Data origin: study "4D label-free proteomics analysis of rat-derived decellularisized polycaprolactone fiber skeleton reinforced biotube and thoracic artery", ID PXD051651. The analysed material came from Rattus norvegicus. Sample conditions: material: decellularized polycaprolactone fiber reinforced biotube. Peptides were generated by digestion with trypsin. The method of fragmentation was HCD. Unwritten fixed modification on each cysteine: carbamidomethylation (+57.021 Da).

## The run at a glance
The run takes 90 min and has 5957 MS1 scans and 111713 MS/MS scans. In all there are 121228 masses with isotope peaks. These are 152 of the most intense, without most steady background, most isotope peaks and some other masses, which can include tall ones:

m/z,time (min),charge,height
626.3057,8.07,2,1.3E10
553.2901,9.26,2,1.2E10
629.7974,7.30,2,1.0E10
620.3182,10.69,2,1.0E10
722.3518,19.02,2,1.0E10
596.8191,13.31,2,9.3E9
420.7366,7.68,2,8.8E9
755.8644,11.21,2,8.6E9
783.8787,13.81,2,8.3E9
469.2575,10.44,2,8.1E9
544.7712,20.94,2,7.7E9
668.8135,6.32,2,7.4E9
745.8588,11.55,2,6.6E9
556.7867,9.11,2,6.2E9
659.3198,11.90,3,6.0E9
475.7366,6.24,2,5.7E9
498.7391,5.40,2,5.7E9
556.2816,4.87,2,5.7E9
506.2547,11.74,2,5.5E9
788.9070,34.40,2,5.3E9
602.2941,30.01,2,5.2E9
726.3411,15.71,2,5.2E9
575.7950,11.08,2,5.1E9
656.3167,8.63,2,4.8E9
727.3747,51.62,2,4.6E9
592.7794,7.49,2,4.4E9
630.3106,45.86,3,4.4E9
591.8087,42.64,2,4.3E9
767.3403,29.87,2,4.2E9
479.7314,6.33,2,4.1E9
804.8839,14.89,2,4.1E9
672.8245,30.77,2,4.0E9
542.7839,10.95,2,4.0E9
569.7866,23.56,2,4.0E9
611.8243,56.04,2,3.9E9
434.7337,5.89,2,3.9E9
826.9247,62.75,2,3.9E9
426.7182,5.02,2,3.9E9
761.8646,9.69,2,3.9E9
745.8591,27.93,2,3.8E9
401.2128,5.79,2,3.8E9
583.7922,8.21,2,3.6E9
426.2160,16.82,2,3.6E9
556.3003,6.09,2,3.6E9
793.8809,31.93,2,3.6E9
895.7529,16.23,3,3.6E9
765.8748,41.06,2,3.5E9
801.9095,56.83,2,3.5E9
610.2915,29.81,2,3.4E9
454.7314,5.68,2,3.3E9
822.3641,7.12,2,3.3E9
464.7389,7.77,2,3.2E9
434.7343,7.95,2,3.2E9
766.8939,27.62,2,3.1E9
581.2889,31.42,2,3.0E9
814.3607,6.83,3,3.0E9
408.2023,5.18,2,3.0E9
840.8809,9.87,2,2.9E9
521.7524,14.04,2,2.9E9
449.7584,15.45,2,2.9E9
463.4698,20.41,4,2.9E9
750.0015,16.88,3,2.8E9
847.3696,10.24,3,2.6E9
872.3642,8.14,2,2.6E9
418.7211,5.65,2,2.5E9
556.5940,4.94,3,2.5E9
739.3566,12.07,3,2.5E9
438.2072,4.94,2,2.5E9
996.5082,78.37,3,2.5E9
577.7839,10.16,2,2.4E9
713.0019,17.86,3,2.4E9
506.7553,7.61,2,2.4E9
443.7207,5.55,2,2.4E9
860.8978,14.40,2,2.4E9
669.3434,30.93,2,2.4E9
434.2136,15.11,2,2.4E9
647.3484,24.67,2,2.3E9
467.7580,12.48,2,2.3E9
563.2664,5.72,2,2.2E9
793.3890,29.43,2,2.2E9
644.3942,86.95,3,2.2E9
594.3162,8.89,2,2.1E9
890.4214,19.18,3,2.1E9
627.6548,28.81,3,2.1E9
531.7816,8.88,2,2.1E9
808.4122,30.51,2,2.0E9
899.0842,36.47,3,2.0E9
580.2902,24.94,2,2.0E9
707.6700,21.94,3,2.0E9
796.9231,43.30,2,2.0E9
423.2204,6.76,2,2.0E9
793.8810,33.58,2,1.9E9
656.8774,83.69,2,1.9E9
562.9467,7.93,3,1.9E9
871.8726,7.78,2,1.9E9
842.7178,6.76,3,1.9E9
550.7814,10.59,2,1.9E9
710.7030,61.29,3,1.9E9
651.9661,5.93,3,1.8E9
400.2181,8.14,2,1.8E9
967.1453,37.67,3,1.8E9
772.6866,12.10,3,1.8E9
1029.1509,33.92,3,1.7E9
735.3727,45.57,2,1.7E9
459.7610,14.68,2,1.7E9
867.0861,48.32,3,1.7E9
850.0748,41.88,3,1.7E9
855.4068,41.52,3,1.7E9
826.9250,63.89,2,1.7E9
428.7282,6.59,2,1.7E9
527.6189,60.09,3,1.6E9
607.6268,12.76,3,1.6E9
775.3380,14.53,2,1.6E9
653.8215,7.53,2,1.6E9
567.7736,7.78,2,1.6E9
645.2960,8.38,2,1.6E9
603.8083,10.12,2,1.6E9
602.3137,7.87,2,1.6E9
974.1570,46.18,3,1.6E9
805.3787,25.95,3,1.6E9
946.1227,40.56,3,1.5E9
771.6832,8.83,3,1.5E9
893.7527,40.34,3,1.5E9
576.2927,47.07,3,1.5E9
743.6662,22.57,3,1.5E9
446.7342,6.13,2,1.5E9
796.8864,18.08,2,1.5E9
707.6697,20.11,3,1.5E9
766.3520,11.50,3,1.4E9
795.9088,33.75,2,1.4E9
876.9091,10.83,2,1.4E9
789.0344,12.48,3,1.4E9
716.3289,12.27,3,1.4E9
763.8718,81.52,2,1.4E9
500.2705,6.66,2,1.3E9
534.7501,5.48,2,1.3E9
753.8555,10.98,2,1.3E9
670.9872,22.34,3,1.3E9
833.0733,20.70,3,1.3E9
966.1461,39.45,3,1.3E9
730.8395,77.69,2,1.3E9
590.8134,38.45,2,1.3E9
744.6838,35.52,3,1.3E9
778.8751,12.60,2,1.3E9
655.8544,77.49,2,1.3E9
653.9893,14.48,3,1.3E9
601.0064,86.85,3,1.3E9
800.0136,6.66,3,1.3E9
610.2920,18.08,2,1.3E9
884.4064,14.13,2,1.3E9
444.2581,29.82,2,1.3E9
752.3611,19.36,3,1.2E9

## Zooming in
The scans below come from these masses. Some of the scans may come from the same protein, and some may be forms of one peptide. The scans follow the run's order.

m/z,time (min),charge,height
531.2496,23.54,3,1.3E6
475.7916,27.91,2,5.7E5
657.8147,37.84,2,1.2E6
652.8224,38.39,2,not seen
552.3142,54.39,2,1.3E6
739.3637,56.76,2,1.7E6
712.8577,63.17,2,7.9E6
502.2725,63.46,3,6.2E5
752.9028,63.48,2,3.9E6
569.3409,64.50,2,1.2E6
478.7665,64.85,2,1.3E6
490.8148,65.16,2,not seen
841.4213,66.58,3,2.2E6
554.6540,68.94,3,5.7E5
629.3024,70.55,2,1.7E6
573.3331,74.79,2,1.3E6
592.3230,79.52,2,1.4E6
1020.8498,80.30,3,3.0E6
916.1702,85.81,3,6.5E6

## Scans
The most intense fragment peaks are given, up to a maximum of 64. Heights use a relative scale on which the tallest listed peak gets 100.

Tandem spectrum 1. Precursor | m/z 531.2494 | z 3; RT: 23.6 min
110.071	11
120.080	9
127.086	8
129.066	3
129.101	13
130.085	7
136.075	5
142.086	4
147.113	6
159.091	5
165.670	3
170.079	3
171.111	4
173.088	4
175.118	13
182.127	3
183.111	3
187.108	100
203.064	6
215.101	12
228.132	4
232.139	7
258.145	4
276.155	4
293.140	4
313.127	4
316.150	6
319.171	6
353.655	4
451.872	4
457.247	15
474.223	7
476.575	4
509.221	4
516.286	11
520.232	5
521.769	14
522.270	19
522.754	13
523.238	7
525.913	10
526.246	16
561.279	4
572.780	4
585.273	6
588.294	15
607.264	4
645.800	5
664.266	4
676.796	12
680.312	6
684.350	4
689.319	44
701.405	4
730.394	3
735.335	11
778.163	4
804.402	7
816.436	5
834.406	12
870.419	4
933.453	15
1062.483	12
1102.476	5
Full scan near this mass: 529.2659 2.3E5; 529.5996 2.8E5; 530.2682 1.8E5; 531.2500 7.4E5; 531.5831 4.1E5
First choice: DVSDIEEDKDGIEK (prob. 0.99)
Protein: Hexokinase-2 (Hk2, P27881)
Interpreted peaks:
129.101 → y1-H2O+
130.085 → y1-NH3+
147.113 → y1+
171.111 → internal-GI
187.108 → a2+
203.064 → internal-SD
215.101 → b2+
258.145 → y2-H2O+
276.155 → y2+
316.150 → internal-SDI
522.754 → y9-H2O++
523.238 → y9-NH3++
561.279 → y5+
588.294 → y10++
645.800 → y11++
680.312 → y12-H2O++
689.319 → y12++
804.402 → y7+
933.453 → y8+
1062.483 → y9+

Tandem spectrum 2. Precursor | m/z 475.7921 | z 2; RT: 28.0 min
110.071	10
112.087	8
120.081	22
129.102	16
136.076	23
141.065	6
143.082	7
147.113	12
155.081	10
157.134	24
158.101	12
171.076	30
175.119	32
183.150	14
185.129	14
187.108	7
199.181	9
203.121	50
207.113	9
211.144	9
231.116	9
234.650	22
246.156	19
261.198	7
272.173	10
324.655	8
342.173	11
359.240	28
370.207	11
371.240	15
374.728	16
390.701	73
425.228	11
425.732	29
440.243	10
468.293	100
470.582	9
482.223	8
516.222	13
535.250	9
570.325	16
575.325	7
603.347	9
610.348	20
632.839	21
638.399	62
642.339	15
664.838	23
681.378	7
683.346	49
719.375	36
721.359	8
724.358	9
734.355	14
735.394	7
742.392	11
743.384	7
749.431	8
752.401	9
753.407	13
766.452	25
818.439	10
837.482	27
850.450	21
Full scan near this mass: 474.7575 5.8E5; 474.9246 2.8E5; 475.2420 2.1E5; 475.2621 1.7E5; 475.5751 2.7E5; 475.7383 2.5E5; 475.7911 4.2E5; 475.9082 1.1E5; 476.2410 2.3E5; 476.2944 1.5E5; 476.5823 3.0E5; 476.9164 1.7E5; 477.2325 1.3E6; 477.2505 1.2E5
First choice: IAQGLPPVR (prob. 0.99)
Protein: Sodium-independent sulfate anion transporter (Slc26a11, F1M067)
Interpreted peaks:
112.087 → R-NH3 immonium
157.134 → a2+
175.119 → y1+
185.129 → b2+
234.650 → y4++
370.207 → b4+
371.240 → y3+
468.293 → y4+
638.399 → y6+
749.431 → y7-NH3+
766.452 → y7+

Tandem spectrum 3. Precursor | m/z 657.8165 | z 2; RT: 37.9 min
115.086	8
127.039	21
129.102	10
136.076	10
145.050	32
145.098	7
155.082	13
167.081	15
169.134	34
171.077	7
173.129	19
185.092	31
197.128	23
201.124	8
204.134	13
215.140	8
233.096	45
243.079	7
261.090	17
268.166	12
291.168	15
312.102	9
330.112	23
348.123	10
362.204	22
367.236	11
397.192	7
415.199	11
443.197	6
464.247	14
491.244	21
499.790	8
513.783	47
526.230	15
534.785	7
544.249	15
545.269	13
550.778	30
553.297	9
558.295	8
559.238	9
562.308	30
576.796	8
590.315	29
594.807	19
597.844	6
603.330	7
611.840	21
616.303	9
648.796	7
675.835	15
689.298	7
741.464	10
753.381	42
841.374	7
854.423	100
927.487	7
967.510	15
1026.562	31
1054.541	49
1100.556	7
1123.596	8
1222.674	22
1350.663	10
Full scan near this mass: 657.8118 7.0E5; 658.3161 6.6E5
First choice: EMSITYVEASGK (prob. 0.99)
Protein: Tartrate-resistant acid phosphatase type 5 (Acp5, P29288)
Interpreted peaks:
129.102 → y1-H2O+
136.076 → Y immonium
204.134 → y2+
233.096 → a2+
243.079 → b2-H2O+
261.090 → b2+
291.168 → y3+
330.112 → b3-H2O+
348.123 → b3+
362.204 → y4+
443.197 → b4-H2O+
491.244 → y5+
544.249 → b5-H2O+
590.315 → y6+
753.381 → y7+
854.423 → y8+
967.510 → y9+
1054.541 → y10+

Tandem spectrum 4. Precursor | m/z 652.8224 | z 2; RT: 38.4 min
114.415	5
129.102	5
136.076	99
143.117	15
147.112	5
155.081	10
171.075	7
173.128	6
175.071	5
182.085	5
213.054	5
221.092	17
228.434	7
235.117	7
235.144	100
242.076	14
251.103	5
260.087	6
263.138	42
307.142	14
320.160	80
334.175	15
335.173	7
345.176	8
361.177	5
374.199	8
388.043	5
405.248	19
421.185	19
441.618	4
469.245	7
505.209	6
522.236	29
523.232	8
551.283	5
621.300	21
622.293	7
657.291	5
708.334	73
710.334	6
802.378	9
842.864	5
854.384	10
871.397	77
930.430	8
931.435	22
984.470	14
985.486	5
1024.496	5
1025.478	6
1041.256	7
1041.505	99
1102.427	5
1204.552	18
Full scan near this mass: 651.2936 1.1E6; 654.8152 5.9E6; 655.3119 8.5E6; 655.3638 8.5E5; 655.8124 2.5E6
First choice: VYGLYSVTNCK as its M+1 isotope (prob. 0.99)
Protein: Tyrosine-protein phosphatase non-receptor type 6 (Ptpn6, P81718)
Interpreted peaks:
129.102 → y1-H2O+
136.076 → Y immonium
147.112 → y1+
221.092 → internal-YG
235.144 → a2+
251.103 → internal-YS
263.138 → b2+
307.142 → y2+
320.160 → b3+
334.175 → internal-YGL
421.185 → y3+
505.209 → y4-NH3+
522.236 → y4+
621.300 → y5+
708.334 → y6+
871.397 → y7+
984.470 → y8+
1041.505 → y9+
1204.552 → y10+

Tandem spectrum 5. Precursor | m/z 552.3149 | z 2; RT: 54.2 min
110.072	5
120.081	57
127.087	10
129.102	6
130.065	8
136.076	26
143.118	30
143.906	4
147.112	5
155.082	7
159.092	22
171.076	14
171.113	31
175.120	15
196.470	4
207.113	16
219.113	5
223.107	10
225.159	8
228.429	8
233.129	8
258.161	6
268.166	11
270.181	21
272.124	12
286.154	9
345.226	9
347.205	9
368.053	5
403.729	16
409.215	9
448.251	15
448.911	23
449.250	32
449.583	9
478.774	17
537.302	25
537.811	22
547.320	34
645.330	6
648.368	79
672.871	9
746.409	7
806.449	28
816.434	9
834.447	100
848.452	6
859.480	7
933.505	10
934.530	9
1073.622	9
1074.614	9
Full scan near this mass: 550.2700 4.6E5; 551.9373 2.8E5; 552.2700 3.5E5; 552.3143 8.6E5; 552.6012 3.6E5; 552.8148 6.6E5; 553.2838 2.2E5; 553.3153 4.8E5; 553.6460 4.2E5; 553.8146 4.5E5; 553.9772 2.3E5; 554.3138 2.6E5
First choice: GLVWTVTTAR (prob. 0.99)
Protein: Sodium-independent sulfate anion transporter (Slc26a11, F1M067)
Interpreted peaks:
143.118 → a2+
159.092 → W immonium
171.113 → b2+
175.120 → y1+
258.161 → internal-VW-CO
270.181 → b3+
286.154 → internal-VW
347.205 → y3+
409.215 → y7-NH3++
448.251 → y4+
547.320 → y5+
648.368 → y6+
816.434 → y7-H2O+
834.447 → y7+

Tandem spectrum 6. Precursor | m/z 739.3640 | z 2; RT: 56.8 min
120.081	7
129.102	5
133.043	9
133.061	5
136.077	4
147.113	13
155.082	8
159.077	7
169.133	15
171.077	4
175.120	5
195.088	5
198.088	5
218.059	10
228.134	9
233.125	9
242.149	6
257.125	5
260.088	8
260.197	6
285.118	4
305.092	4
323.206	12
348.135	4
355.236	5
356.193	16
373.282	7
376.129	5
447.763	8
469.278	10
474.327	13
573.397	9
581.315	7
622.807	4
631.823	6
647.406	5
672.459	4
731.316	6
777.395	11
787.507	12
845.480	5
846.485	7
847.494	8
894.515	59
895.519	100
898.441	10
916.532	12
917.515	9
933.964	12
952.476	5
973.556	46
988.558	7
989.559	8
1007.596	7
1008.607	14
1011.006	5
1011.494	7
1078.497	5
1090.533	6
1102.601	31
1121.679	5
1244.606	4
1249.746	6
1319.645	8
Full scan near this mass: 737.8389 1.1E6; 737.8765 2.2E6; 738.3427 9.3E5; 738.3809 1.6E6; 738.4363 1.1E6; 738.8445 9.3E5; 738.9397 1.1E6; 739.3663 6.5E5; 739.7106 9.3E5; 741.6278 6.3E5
First choice: ASGCEGEDVVTLLK (prob. 0.99)
Protein: Hexokinase-2 (Hk2, P27881)
Interpreted peaks:
129.102 → y1-H2O+
133.043 → C(cam) immonium
147.113 → y1+
159.077 → b2+
198.088 → b3-H2O+
260.197 → y2+
305.092 → internal-SGC
348.135 → a4+
373.282 → y3+
376.129 → b4+
474.327 → y4+
573.397 → y5+
622.807 → y11-H2O++
631.823 → y11++
672.459 → y6+
916.532 → y8+
973.556 → y9+
1102.601 → y10+
1319.645 → y12+

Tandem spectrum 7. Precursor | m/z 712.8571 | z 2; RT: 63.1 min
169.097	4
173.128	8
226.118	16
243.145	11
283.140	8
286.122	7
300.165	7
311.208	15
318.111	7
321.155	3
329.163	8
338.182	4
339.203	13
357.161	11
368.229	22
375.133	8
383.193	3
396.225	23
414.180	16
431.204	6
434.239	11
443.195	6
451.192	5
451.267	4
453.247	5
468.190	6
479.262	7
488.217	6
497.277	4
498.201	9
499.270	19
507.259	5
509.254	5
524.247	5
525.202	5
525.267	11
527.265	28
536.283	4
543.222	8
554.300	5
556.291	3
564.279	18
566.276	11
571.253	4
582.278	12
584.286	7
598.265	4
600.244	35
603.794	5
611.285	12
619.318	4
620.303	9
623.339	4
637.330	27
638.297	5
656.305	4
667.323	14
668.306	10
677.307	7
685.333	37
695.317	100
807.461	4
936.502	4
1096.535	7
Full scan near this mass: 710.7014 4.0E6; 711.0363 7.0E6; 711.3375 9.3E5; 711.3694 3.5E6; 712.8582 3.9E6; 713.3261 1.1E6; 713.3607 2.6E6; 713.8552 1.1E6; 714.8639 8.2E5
First choice: SLQCEALYEALK (prob. 0.55)
Protein: Integrin subunit alpha 5 (Itga5, A0A8I6A7G7), if the peptide is right
Interpreted peaks:
173.128 → a2+
600.244 → b5-H2O+
603.794 → y10-H2O++
623.339 → y5+
807.461 → y7+
936.502 → y8+
1096.535 → y9+

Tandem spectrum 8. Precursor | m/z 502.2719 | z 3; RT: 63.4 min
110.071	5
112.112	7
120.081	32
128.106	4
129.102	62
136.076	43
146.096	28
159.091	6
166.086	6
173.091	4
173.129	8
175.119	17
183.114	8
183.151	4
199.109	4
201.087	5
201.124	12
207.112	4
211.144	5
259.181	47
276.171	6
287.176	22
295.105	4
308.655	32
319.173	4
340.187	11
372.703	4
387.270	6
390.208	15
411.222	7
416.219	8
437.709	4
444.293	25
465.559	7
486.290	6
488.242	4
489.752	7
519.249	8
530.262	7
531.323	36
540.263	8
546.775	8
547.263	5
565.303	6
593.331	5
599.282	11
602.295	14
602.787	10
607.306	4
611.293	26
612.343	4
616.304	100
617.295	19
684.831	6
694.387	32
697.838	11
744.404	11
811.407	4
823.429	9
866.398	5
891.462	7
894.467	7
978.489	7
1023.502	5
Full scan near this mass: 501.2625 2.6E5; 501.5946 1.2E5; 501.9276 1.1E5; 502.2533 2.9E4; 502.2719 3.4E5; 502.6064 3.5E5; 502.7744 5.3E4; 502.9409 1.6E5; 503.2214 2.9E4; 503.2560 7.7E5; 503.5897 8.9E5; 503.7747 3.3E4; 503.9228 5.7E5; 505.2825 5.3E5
First choice: VTAPLEAEYSGLVR (prob. 0.99)
Protein: Integrin subunit alpha 5 (Itga5, A0A8I6A7G7)
Interpreted peaks:
136.076 → Y immonium
173.129 → a2+
175.119 → y1+
183.114 → b2-H2O+
201.124 → b2+
340.187 → internal-PLE
387.270 → y3+
411.222 → internal-APLE
444.293 → y4+
531.323 → y5+
540.263 → internal-PLEAE
593.331 → b6-H2O+
694.387 → y6+
823.429 → y7+
894.467 → y8+
1023.502 → y9+

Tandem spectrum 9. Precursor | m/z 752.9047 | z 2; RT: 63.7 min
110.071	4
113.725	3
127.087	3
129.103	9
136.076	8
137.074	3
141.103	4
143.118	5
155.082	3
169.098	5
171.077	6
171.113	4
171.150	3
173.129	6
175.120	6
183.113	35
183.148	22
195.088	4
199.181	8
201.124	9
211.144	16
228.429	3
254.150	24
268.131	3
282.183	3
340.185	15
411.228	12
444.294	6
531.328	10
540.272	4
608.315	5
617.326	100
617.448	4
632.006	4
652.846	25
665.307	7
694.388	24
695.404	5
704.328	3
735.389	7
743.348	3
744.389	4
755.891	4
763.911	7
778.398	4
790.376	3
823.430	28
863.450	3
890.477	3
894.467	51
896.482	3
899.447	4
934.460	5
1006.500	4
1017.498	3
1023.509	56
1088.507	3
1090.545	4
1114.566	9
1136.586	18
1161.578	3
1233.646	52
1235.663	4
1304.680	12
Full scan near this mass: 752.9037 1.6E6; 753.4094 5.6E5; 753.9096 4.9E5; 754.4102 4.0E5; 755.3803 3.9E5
Same neutral mass as scan 8, in a different charge state and at about the same time. Recurring here: that scan's b2+, y1+, y4+, y5+, y6+, y7+, y8+ and y9+.
First choice: VTAPLEAEYSGLVR (prob. 0.99)
Protein: Integrin subunit alpha 5 (Itga5, A0A8I6A7G7)
Interpreted peaks:
136.076 → Y immonium
141.103 → internal-AP-CO
143.118 → internal-GL-CO
169.098 → internal-AP
171.113 → internal-GL
173.129 → a2+
175.120 → y1+
183.113 → b2-H2O+
183.148 → internal-PL-CO
201.124 → b2+
211.144 → internal-PL
254.150 → b3-H2O+
282.183 → internal-APL
340.185 → internal-PLE
444.294 → y4+
531.328 → y5+
608.315 → y11-H2O++
617.326 → y11++
652.846 → y12++
694.388 → y6+
744.389 → precursor-NH3++
823.430 → y7+
894.467 → y8+
1023.509 → y9+
1136.586 → y10+
1233.646 → y11+
1304.680 → y12+

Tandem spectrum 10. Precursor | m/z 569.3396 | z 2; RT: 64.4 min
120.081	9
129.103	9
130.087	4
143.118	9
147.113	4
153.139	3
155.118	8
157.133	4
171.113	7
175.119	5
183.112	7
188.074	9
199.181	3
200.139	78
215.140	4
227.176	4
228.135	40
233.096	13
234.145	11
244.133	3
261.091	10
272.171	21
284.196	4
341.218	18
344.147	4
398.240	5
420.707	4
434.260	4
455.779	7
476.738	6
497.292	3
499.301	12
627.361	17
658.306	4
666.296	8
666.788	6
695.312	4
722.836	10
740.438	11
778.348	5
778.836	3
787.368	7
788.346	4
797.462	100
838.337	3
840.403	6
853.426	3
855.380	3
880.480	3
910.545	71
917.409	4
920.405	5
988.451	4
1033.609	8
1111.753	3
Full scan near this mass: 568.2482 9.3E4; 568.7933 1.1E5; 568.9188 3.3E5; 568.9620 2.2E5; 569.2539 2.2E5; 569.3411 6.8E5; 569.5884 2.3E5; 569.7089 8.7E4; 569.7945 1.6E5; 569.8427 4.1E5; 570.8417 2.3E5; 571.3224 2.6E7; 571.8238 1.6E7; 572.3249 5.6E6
First choice: NLLGLQNIPR (prob. 0.99)
Protein: Sodium-independent sulfate anion transporter (Slc26a11, F1M067)
Interpreted peaks:
143.118 → internal-LG-CO
171.113 → internal-LG
175.119 → y1+
199.181 → internal-LL-CO
200.139 → a2+
227.176 → internal-LL
228.135 → b2+
272.171 → y2+
284.196 → internal-LLG
341.218 → b3+
398.240 → b4+
455.779 → y8++
499.301 → y4+
627.361 → y5+
740.438 → y6+
797.462 → y7+
910.545 → y8+

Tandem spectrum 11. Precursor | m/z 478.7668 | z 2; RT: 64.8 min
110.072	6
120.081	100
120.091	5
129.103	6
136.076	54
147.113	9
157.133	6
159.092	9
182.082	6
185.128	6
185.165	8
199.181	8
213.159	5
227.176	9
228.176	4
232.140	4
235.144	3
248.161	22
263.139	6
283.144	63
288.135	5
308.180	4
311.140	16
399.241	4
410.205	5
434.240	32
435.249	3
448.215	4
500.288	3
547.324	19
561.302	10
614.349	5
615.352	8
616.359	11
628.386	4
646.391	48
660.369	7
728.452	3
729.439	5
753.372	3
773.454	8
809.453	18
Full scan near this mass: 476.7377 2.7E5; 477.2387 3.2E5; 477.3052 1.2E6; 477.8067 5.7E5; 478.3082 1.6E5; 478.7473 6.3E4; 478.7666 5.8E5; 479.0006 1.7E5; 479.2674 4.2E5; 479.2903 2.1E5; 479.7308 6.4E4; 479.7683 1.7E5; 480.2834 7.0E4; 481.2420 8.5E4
First choice: FYVIWTK (prob. 0.99)
Protein: Immunity-related GTPase family M protein (Irgm, Q6AYC2)
Interpreted peaks:
120.081 → F immonium
129.103 → y1-H2O+
136.076 → Y immonium
147.113 → y1+
159.092 → W immonium
185.165 → internal-VI-CO
213.159 → internal-VI
235.144 → internal-YV-CO
248.161 → y2+
263.139 → internal-YV
283.144 → a2+
288.135 → internal-WT
311.140 → b2+
399.241 → internal-VIW
410.205 → b3+
434.240 → y3+
500.288 → internal-VIWT
547.324 → y4+
628.386 → y5-H2O+
646.391 → y5+
809.453 → y6+

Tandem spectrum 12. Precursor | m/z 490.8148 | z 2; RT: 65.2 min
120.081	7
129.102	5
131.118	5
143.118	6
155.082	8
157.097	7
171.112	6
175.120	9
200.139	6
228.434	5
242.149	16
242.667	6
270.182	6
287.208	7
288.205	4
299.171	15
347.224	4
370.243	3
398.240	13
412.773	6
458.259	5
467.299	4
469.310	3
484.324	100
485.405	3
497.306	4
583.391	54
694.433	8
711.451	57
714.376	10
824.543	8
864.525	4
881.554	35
First choice: VGLQVPVLR (prob. 0.99)
Protein: Sodium-independent sulfate anion transporter (Slc26a11, F1M067)
Interpreted peaks:
129.102 → a2+
143.118 → internal-GL-CO
157.097 → b2+
171.112 → internal-GL
175.120 → y1+
242.149 → internal-LQ
242.667 → y4++
270.182 → b3+
288.205 → y2+
299.171 → internal-GLQ
370.243 → y3-NH3+
398.240 → b4+
412.773 → y7++
467.299 → y4-NH3+
469.310 → a5+
484.324 → y4+
497.306 → b5+
583.391 → y5+
694.433 → y6-NH3+
711.451 → y6+
824.543 → y7+
864.525 → y8-NH3+
881.554 → y8+

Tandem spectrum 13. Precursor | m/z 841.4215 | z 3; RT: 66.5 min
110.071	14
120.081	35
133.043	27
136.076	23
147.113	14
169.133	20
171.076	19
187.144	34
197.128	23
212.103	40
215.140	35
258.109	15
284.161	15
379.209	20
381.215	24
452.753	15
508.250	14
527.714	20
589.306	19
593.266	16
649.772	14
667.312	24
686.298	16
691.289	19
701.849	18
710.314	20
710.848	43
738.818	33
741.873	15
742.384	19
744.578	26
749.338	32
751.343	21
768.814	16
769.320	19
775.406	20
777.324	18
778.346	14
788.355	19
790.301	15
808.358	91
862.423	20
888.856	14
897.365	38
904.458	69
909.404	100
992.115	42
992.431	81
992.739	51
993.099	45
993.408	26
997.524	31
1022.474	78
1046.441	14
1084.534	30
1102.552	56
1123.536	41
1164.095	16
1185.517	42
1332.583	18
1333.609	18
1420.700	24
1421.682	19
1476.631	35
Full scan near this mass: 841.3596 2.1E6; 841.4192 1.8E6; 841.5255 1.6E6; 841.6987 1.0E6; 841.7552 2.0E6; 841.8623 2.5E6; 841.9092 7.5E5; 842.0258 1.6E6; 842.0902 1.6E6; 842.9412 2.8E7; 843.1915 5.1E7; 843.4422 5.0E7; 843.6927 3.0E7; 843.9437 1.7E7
First choice: LQHPEGIEPTPSLTLTGQDEFGR (prob. 0.90)
Protein: Integrin subunit alpha 5 (Itga5, A0A8I6A7G7)
Interpreted peaks:
110.071 → H immonium
120.081 → F immonium
379.209 → b3+
508.250 → y4+
701.849 → y13-H2O++
710.848 → y13++
741.873 → b14-H2O++
742.384 → b14-NH3++
751.343 → y6+
775.406 → b7+
808.358 → y7+
904.458 → b8+
909.404 → y8+
1022.474 → y9+
1084.534 → b10-H2O+
1102.552 → b10+
1123.536 → y10+
1420.700 → y13+

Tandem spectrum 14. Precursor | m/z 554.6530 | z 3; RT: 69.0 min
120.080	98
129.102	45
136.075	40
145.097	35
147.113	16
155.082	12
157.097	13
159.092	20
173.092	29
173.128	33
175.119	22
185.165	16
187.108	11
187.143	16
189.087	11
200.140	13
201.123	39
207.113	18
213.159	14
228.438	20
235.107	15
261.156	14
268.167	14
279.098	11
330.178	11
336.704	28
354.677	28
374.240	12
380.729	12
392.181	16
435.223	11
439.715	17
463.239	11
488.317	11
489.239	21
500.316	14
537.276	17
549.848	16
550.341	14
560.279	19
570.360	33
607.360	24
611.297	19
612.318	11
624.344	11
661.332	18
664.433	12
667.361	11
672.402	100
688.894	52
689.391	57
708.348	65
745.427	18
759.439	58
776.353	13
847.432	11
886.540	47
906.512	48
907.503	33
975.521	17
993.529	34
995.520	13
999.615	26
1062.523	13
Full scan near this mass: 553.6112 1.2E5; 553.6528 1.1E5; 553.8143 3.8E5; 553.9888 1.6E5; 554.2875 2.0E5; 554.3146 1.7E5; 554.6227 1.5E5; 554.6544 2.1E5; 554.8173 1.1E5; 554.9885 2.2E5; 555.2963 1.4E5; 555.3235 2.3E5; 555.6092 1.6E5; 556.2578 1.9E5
First choice: ATIYDVLSTKPVLNK (prob. 0.99)
Protein: Acid ceramidase (Asah1, Q6P7S1)
Interpreted peaks:
129.102 → y1-H2O+
136.075 → Y immonium
145.097 → a2+
147.113 → y1+
155.082 → b2-H2O+
173.092 → b2+
261.156 → y2+
268.167 → b3-H2O+
374.240 → y3+
392.181 → internal-IYD
500.316 → y9++
549.848 → y10++
570.360 → y5+
607.360 → y11++
688.894 → y12++
689.391 → y12++ isotope
745.427 → y13++
886.540 → y8+
999.615 → y9+

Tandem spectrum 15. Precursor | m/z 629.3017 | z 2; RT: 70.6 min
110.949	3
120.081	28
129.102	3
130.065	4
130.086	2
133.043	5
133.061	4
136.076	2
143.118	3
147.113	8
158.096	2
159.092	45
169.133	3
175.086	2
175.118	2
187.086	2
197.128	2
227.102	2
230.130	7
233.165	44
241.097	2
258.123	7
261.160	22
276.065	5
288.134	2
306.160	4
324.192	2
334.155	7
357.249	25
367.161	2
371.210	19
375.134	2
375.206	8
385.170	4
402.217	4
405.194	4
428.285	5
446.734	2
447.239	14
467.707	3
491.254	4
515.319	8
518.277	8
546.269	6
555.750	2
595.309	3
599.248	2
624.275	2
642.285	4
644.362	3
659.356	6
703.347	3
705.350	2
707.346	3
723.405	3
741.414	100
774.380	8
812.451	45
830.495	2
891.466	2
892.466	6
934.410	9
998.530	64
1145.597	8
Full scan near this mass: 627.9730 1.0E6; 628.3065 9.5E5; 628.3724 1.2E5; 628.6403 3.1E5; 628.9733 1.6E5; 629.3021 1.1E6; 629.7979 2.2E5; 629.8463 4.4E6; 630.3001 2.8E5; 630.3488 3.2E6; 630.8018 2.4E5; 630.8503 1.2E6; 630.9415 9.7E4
First choice: [-17.0265]-QLVCDLGNPMK (prob. 0.90)
Protein: Integrin subunit alpha 5 (Itga5, A0A8I6A7G7)
Interpreted peaks:
129.102 → y1-H2O+
130.086 → y1-NH3+
133.043 → C(cam) immonium
147.113 → y1+
197.128 → a2+
324.192 → b3+
375.206 → y3+
467.707 → y8++
546.269 → y5+
599.248 → b5+
659.356 → y6+
774.380 → y7+
934.410 → y8+

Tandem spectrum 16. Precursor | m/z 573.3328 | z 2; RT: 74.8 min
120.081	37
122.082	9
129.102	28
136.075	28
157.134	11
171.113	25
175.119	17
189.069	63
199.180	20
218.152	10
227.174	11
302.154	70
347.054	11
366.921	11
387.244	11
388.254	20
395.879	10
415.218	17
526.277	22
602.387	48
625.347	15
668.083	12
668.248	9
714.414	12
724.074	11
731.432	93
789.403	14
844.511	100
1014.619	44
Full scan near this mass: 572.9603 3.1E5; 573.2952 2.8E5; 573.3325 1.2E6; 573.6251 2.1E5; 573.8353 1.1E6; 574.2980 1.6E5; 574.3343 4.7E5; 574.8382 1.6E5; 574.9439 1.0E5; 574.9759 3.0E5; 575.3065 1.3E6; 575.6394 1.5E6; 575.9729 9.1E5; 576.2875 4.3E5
First choice: MGLLETIAVAK (prob. 0.99)
Protein: Sodium-independent sulfate anion transporter (Slc26a11, F1M067)
Interpreted peaks:
129.102 → y1-H2O+
171.113 → internal-GL
189.069 → b2+
199.180 → internal-LL-CO
218.152 → y2+
227.174 → internal-LL
302.154 → b3+
388.254 → y4+
415.218 → internal-ETIA
526.277 → b5-H2O+
602.387 → y6+
714.414 → y7-NH3+
731.432 → y7+
844.511 → y8+
1014.619 → y10+

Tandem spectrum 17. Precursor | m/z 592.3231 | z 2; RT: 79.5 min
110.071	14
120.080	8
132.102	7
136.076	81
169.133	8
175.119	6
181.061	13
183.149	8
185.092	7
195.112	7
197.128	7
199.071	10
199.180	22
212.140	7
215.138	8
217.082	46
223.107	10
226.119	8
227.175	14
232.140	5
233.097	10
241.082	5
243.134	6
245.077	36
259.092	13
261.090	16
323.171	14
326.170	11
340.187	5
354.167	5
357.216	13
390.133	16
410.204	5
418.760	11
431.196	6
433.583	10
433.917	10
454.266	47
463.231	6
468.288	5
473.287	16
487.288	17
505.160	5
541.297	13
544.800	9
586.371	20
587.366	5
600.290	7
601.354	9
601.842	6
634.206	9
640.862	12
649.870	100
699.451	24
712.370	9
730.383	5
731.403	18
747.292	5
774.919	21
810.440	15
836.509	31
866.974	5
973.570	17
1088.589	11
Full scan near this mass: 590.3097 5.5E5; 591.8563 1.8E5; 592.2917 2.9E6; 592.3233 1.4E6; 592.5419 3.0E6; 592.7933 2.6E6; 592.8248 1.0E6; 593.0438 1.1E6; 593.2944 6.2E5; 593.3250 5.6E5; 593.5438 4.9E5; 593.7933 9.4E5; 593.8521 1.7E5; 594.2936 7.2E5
First choice: ILMDAVSPPQI (prob. 0.99)
Protein: Immunity-related GTPase family M protein (Irgm, Q6AYC2)
Interpreted peaks:
132.102 → y1+
199.180 → a2+
227.175 → b2+
243.134 → y2-NH3+
340.187 → y3-NH3+
357.216 → y3+
454.266 → y4+
541.297 → y5+
712.370 → b7-H2O+
730.383 → b7+
Another precursor seems to contribute: DEMEELASYPLDHHLIQLGR, charge 4, m/z 592.29; its peaks: y1+ 175.119, y2+ 232.140, b2+ 245.077, y4+ 473.287, b4+ 505.160, y5+ 586.371, b5+ 634.206, y6+ 699.451, b6+ 747.292, y7+ 836.509, y8+ 973.570

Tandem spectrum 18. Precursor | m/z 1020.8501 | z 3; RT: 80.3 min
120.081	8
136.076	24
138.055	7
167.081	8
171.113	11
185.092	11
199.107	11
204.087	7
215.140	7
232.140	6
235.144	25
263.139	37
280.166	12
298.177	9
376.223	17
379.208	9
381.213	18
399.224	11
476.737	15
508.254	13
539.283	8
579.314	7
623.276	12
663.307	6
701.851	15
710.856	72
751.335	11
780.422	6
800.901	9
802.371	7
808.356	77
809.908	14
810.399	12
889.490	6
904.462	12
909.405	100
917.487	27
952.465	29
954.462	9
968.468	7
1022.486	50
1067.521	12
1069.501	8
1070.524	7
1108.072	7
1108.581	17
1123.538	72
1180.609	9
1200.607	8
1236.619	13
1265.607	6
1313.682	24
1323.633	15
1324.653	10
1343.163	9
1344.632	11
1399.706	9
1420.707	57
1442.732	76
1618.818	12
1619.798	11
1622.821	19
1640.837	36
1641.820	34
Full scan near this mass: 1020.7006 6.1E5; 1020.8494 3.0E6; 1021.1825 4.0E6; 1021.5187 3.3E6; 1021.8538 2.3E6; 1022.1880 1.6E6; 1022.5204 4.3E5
Against scan 13, this peptide measures about 538.29 Da heavier. The peaks in common include that scan's y4+, y6+, y7+, y8+, y9+, y10+, y13+ and y13++. Moved by the same mass: scan 13's b3+ to 917.487 (b7+ here), b7+ to 1313.682 (b11+ here), b8+ to 1442.732 (b12+ here), b10+ to 1640.837 (b14+ here).
First choice: VYIYLQHPEGIEPTPSLTLTGQDEFGR (prob. 0.99)
Protein: Integrin subunit alpha 5 (Itga5, A0A8I6A7G7)
Interpreted peaks:
120.081 → F immonium
136.076 → Y immonium
167.081 → internal-PS-H2O
171.113 → internal-GI
185.092 → internal-PS
199.107 → internal-PT
215.140 → internal-LT
232.140 → y2+
235.144 → a2+
263.139 → b2+
280.166 → internal-PSL-H2O
298.177 → internal-PSL
376.223 → b3+
379.208 → y3+
399.224 → internal-TPSL
508.254 → y4+
539.283 → b4+
623.276 → y5+
701.851 → y13-H2O++
710.856 → y13++
751.335 → y6+
780.422 → b6+
800.901 → y15-H2O++
808.356 → y7+
809.908 → y15++
889.490 → a7+
909.405 → y8+
917.487 → b7+
1022.486 → y9+
1123.538 → y10+
1200.607 → b10+
1236.619 → y11+
1313.682 → b11+
1343.163 → y24++
1399.706 → y25++
1420.707 → y13+
1442.732 → b12+
1618.818 → y15+
1622.821 → b14-H2O+
1640.837 → b14+

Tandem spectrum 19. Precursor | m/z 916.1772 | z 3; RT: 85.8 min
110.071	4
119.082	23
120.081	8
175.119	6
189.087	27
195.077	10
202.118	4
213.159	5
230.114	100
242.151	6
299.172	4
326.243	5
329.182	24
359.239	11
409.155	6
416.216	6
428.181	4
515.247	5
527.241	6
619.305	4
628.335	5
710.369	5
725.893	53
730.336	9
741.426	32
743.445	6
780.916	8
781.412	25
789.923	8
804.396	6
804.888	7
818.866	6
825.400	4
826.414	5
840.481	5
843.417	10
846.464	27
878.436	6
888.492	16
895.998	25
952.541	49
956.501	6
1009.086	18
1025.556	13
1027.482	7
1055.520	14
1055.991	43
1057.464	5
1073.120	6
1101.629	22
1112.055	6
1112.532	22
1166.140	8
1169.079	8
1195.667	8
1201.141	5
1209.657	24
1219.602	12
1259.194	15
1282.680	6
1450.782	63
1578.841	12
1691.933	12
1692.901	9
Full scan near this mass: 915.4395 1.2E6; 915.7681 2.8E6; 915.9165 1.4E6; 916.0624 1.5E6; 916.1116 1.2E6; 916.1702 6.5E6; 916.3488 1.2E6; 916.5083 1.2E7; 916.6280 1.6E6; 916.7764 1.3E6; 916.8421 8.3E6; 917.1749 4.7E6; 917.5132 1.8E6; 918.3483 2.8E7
First choice: TQVSEGQILVLQPASGLHFPAVDALR (prob. 0.90)
Protein: Sodium-independent sulfate anion transporter (Slc26a11, F1M067)
Interpreted peaks:
110.071 → H immonium
120.081 → F immonium
175.119 → y1+
202.118 → a2+
213.159 → internal-LV
230.114 → b2+
242.151 → internal-QI
299.172 → internal-GQI
326.243 → internal-ILV
329.182 → b3+
359.239 → y3+
416.216 → b4+
527.241 → b5-H2O+
725.893 → y14++
730.336 → b7+
741.426 → y7+
780.916 → y15-H2O++
781.412 → y15-NH3++
789.923 → y15++
843.417 → b8+
846.464 → y16++
888.492 → y8+
895.998 → y17++
952.541 → y18++
956.501 → b9+
1009.086 → y19++
1025.556 → y9+
1073.120 → y20++
1101.629 → y21++
1166.140 → y22++
1195.667 → y11+
1201.141 → y23-NH3++
1209.657 → y23++
1259.194 → y24++
1282.680 → y12+
1450.782 → y14+
1578.841 → y15+
1691.933 → y16+

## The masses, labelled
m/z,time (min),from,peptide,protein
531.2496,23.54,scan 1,DVSDIEEDKDGIEK,Hk2
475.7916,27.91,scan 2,IAQGLPPVR,Slc26a11
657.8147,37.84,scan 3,EMSITYVEASGK,Acp5
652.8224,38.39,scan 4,VYGLYSVTNCK as its M+1 isotope,Ptpn6
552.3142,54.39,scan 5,GLVWTVTTAR,Slc26a11
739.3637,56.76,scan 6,ASGCEGEDVVTLLK,Hk2
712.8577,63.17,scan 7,SLQCEALYEALK (uncertain),"Itga5, if the peptide is right"
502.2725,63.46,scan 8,VTAPLEAEYSGLVR,Itga5
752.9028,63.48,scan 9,VTAPLEAEYSGLVR,Itga5
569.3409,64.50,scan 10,NLLGLQNIPR,Slc26a11
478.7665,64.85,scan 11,FYVIWTK,Irgm
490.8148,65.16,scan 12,VGLQVPVLR,Slc26a11
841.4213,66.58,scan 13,LQHPEGIEPTPSLTLTGQDEFGR,Itga5
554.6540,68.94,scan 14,ATIYDVLSTKPVLNK,Asah1
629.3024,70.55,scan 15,[-17.0265]-QLVCDLGNPMK,Itga5
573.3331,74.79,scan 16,MGLLETIAVAK,Slc26a11
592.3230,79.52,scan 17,ILMDAVSPPQI,Irgm
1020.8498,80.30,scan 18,VYIYLQHPEGIEPTPSLTLTGQDEFGR,Itga5
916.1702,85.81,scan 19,TQVSEGQILVLQPASGLHFPAVDALR,Slc26a11

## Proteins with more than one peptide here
- Scans 1 and 6: 2 peptides of Hexokinase-2 (Hk2, P27881). These scans cover residues 338-351 and 625-638 of its 917 residues.
- Scans 2, 5, 10, 12, 16 and 19: 6 peptides of Sodium-independent sulfate anion transporter (Slc26a11, F1M067). These scans cover residues 155-164, 221-230, 259-267, 299-309, 456-481 and 532-540 of its 593 residues.
- Scans 8, 9, 13, 15 and 18: 4 peptides of Integrin subunit alpha 5 (Itga5, A0A8I6A7G7). These scans cover residues 414-440, 744-757 and 777-787 of its 1153 residues. Scan 7 may belong here too.
- Scans 11 and 17: 2 peptides of Immunity-related GTPase family M protein (Irgm, Q6AYC2). These scans cover residues 187-193 and 401-411 of its 411 residues.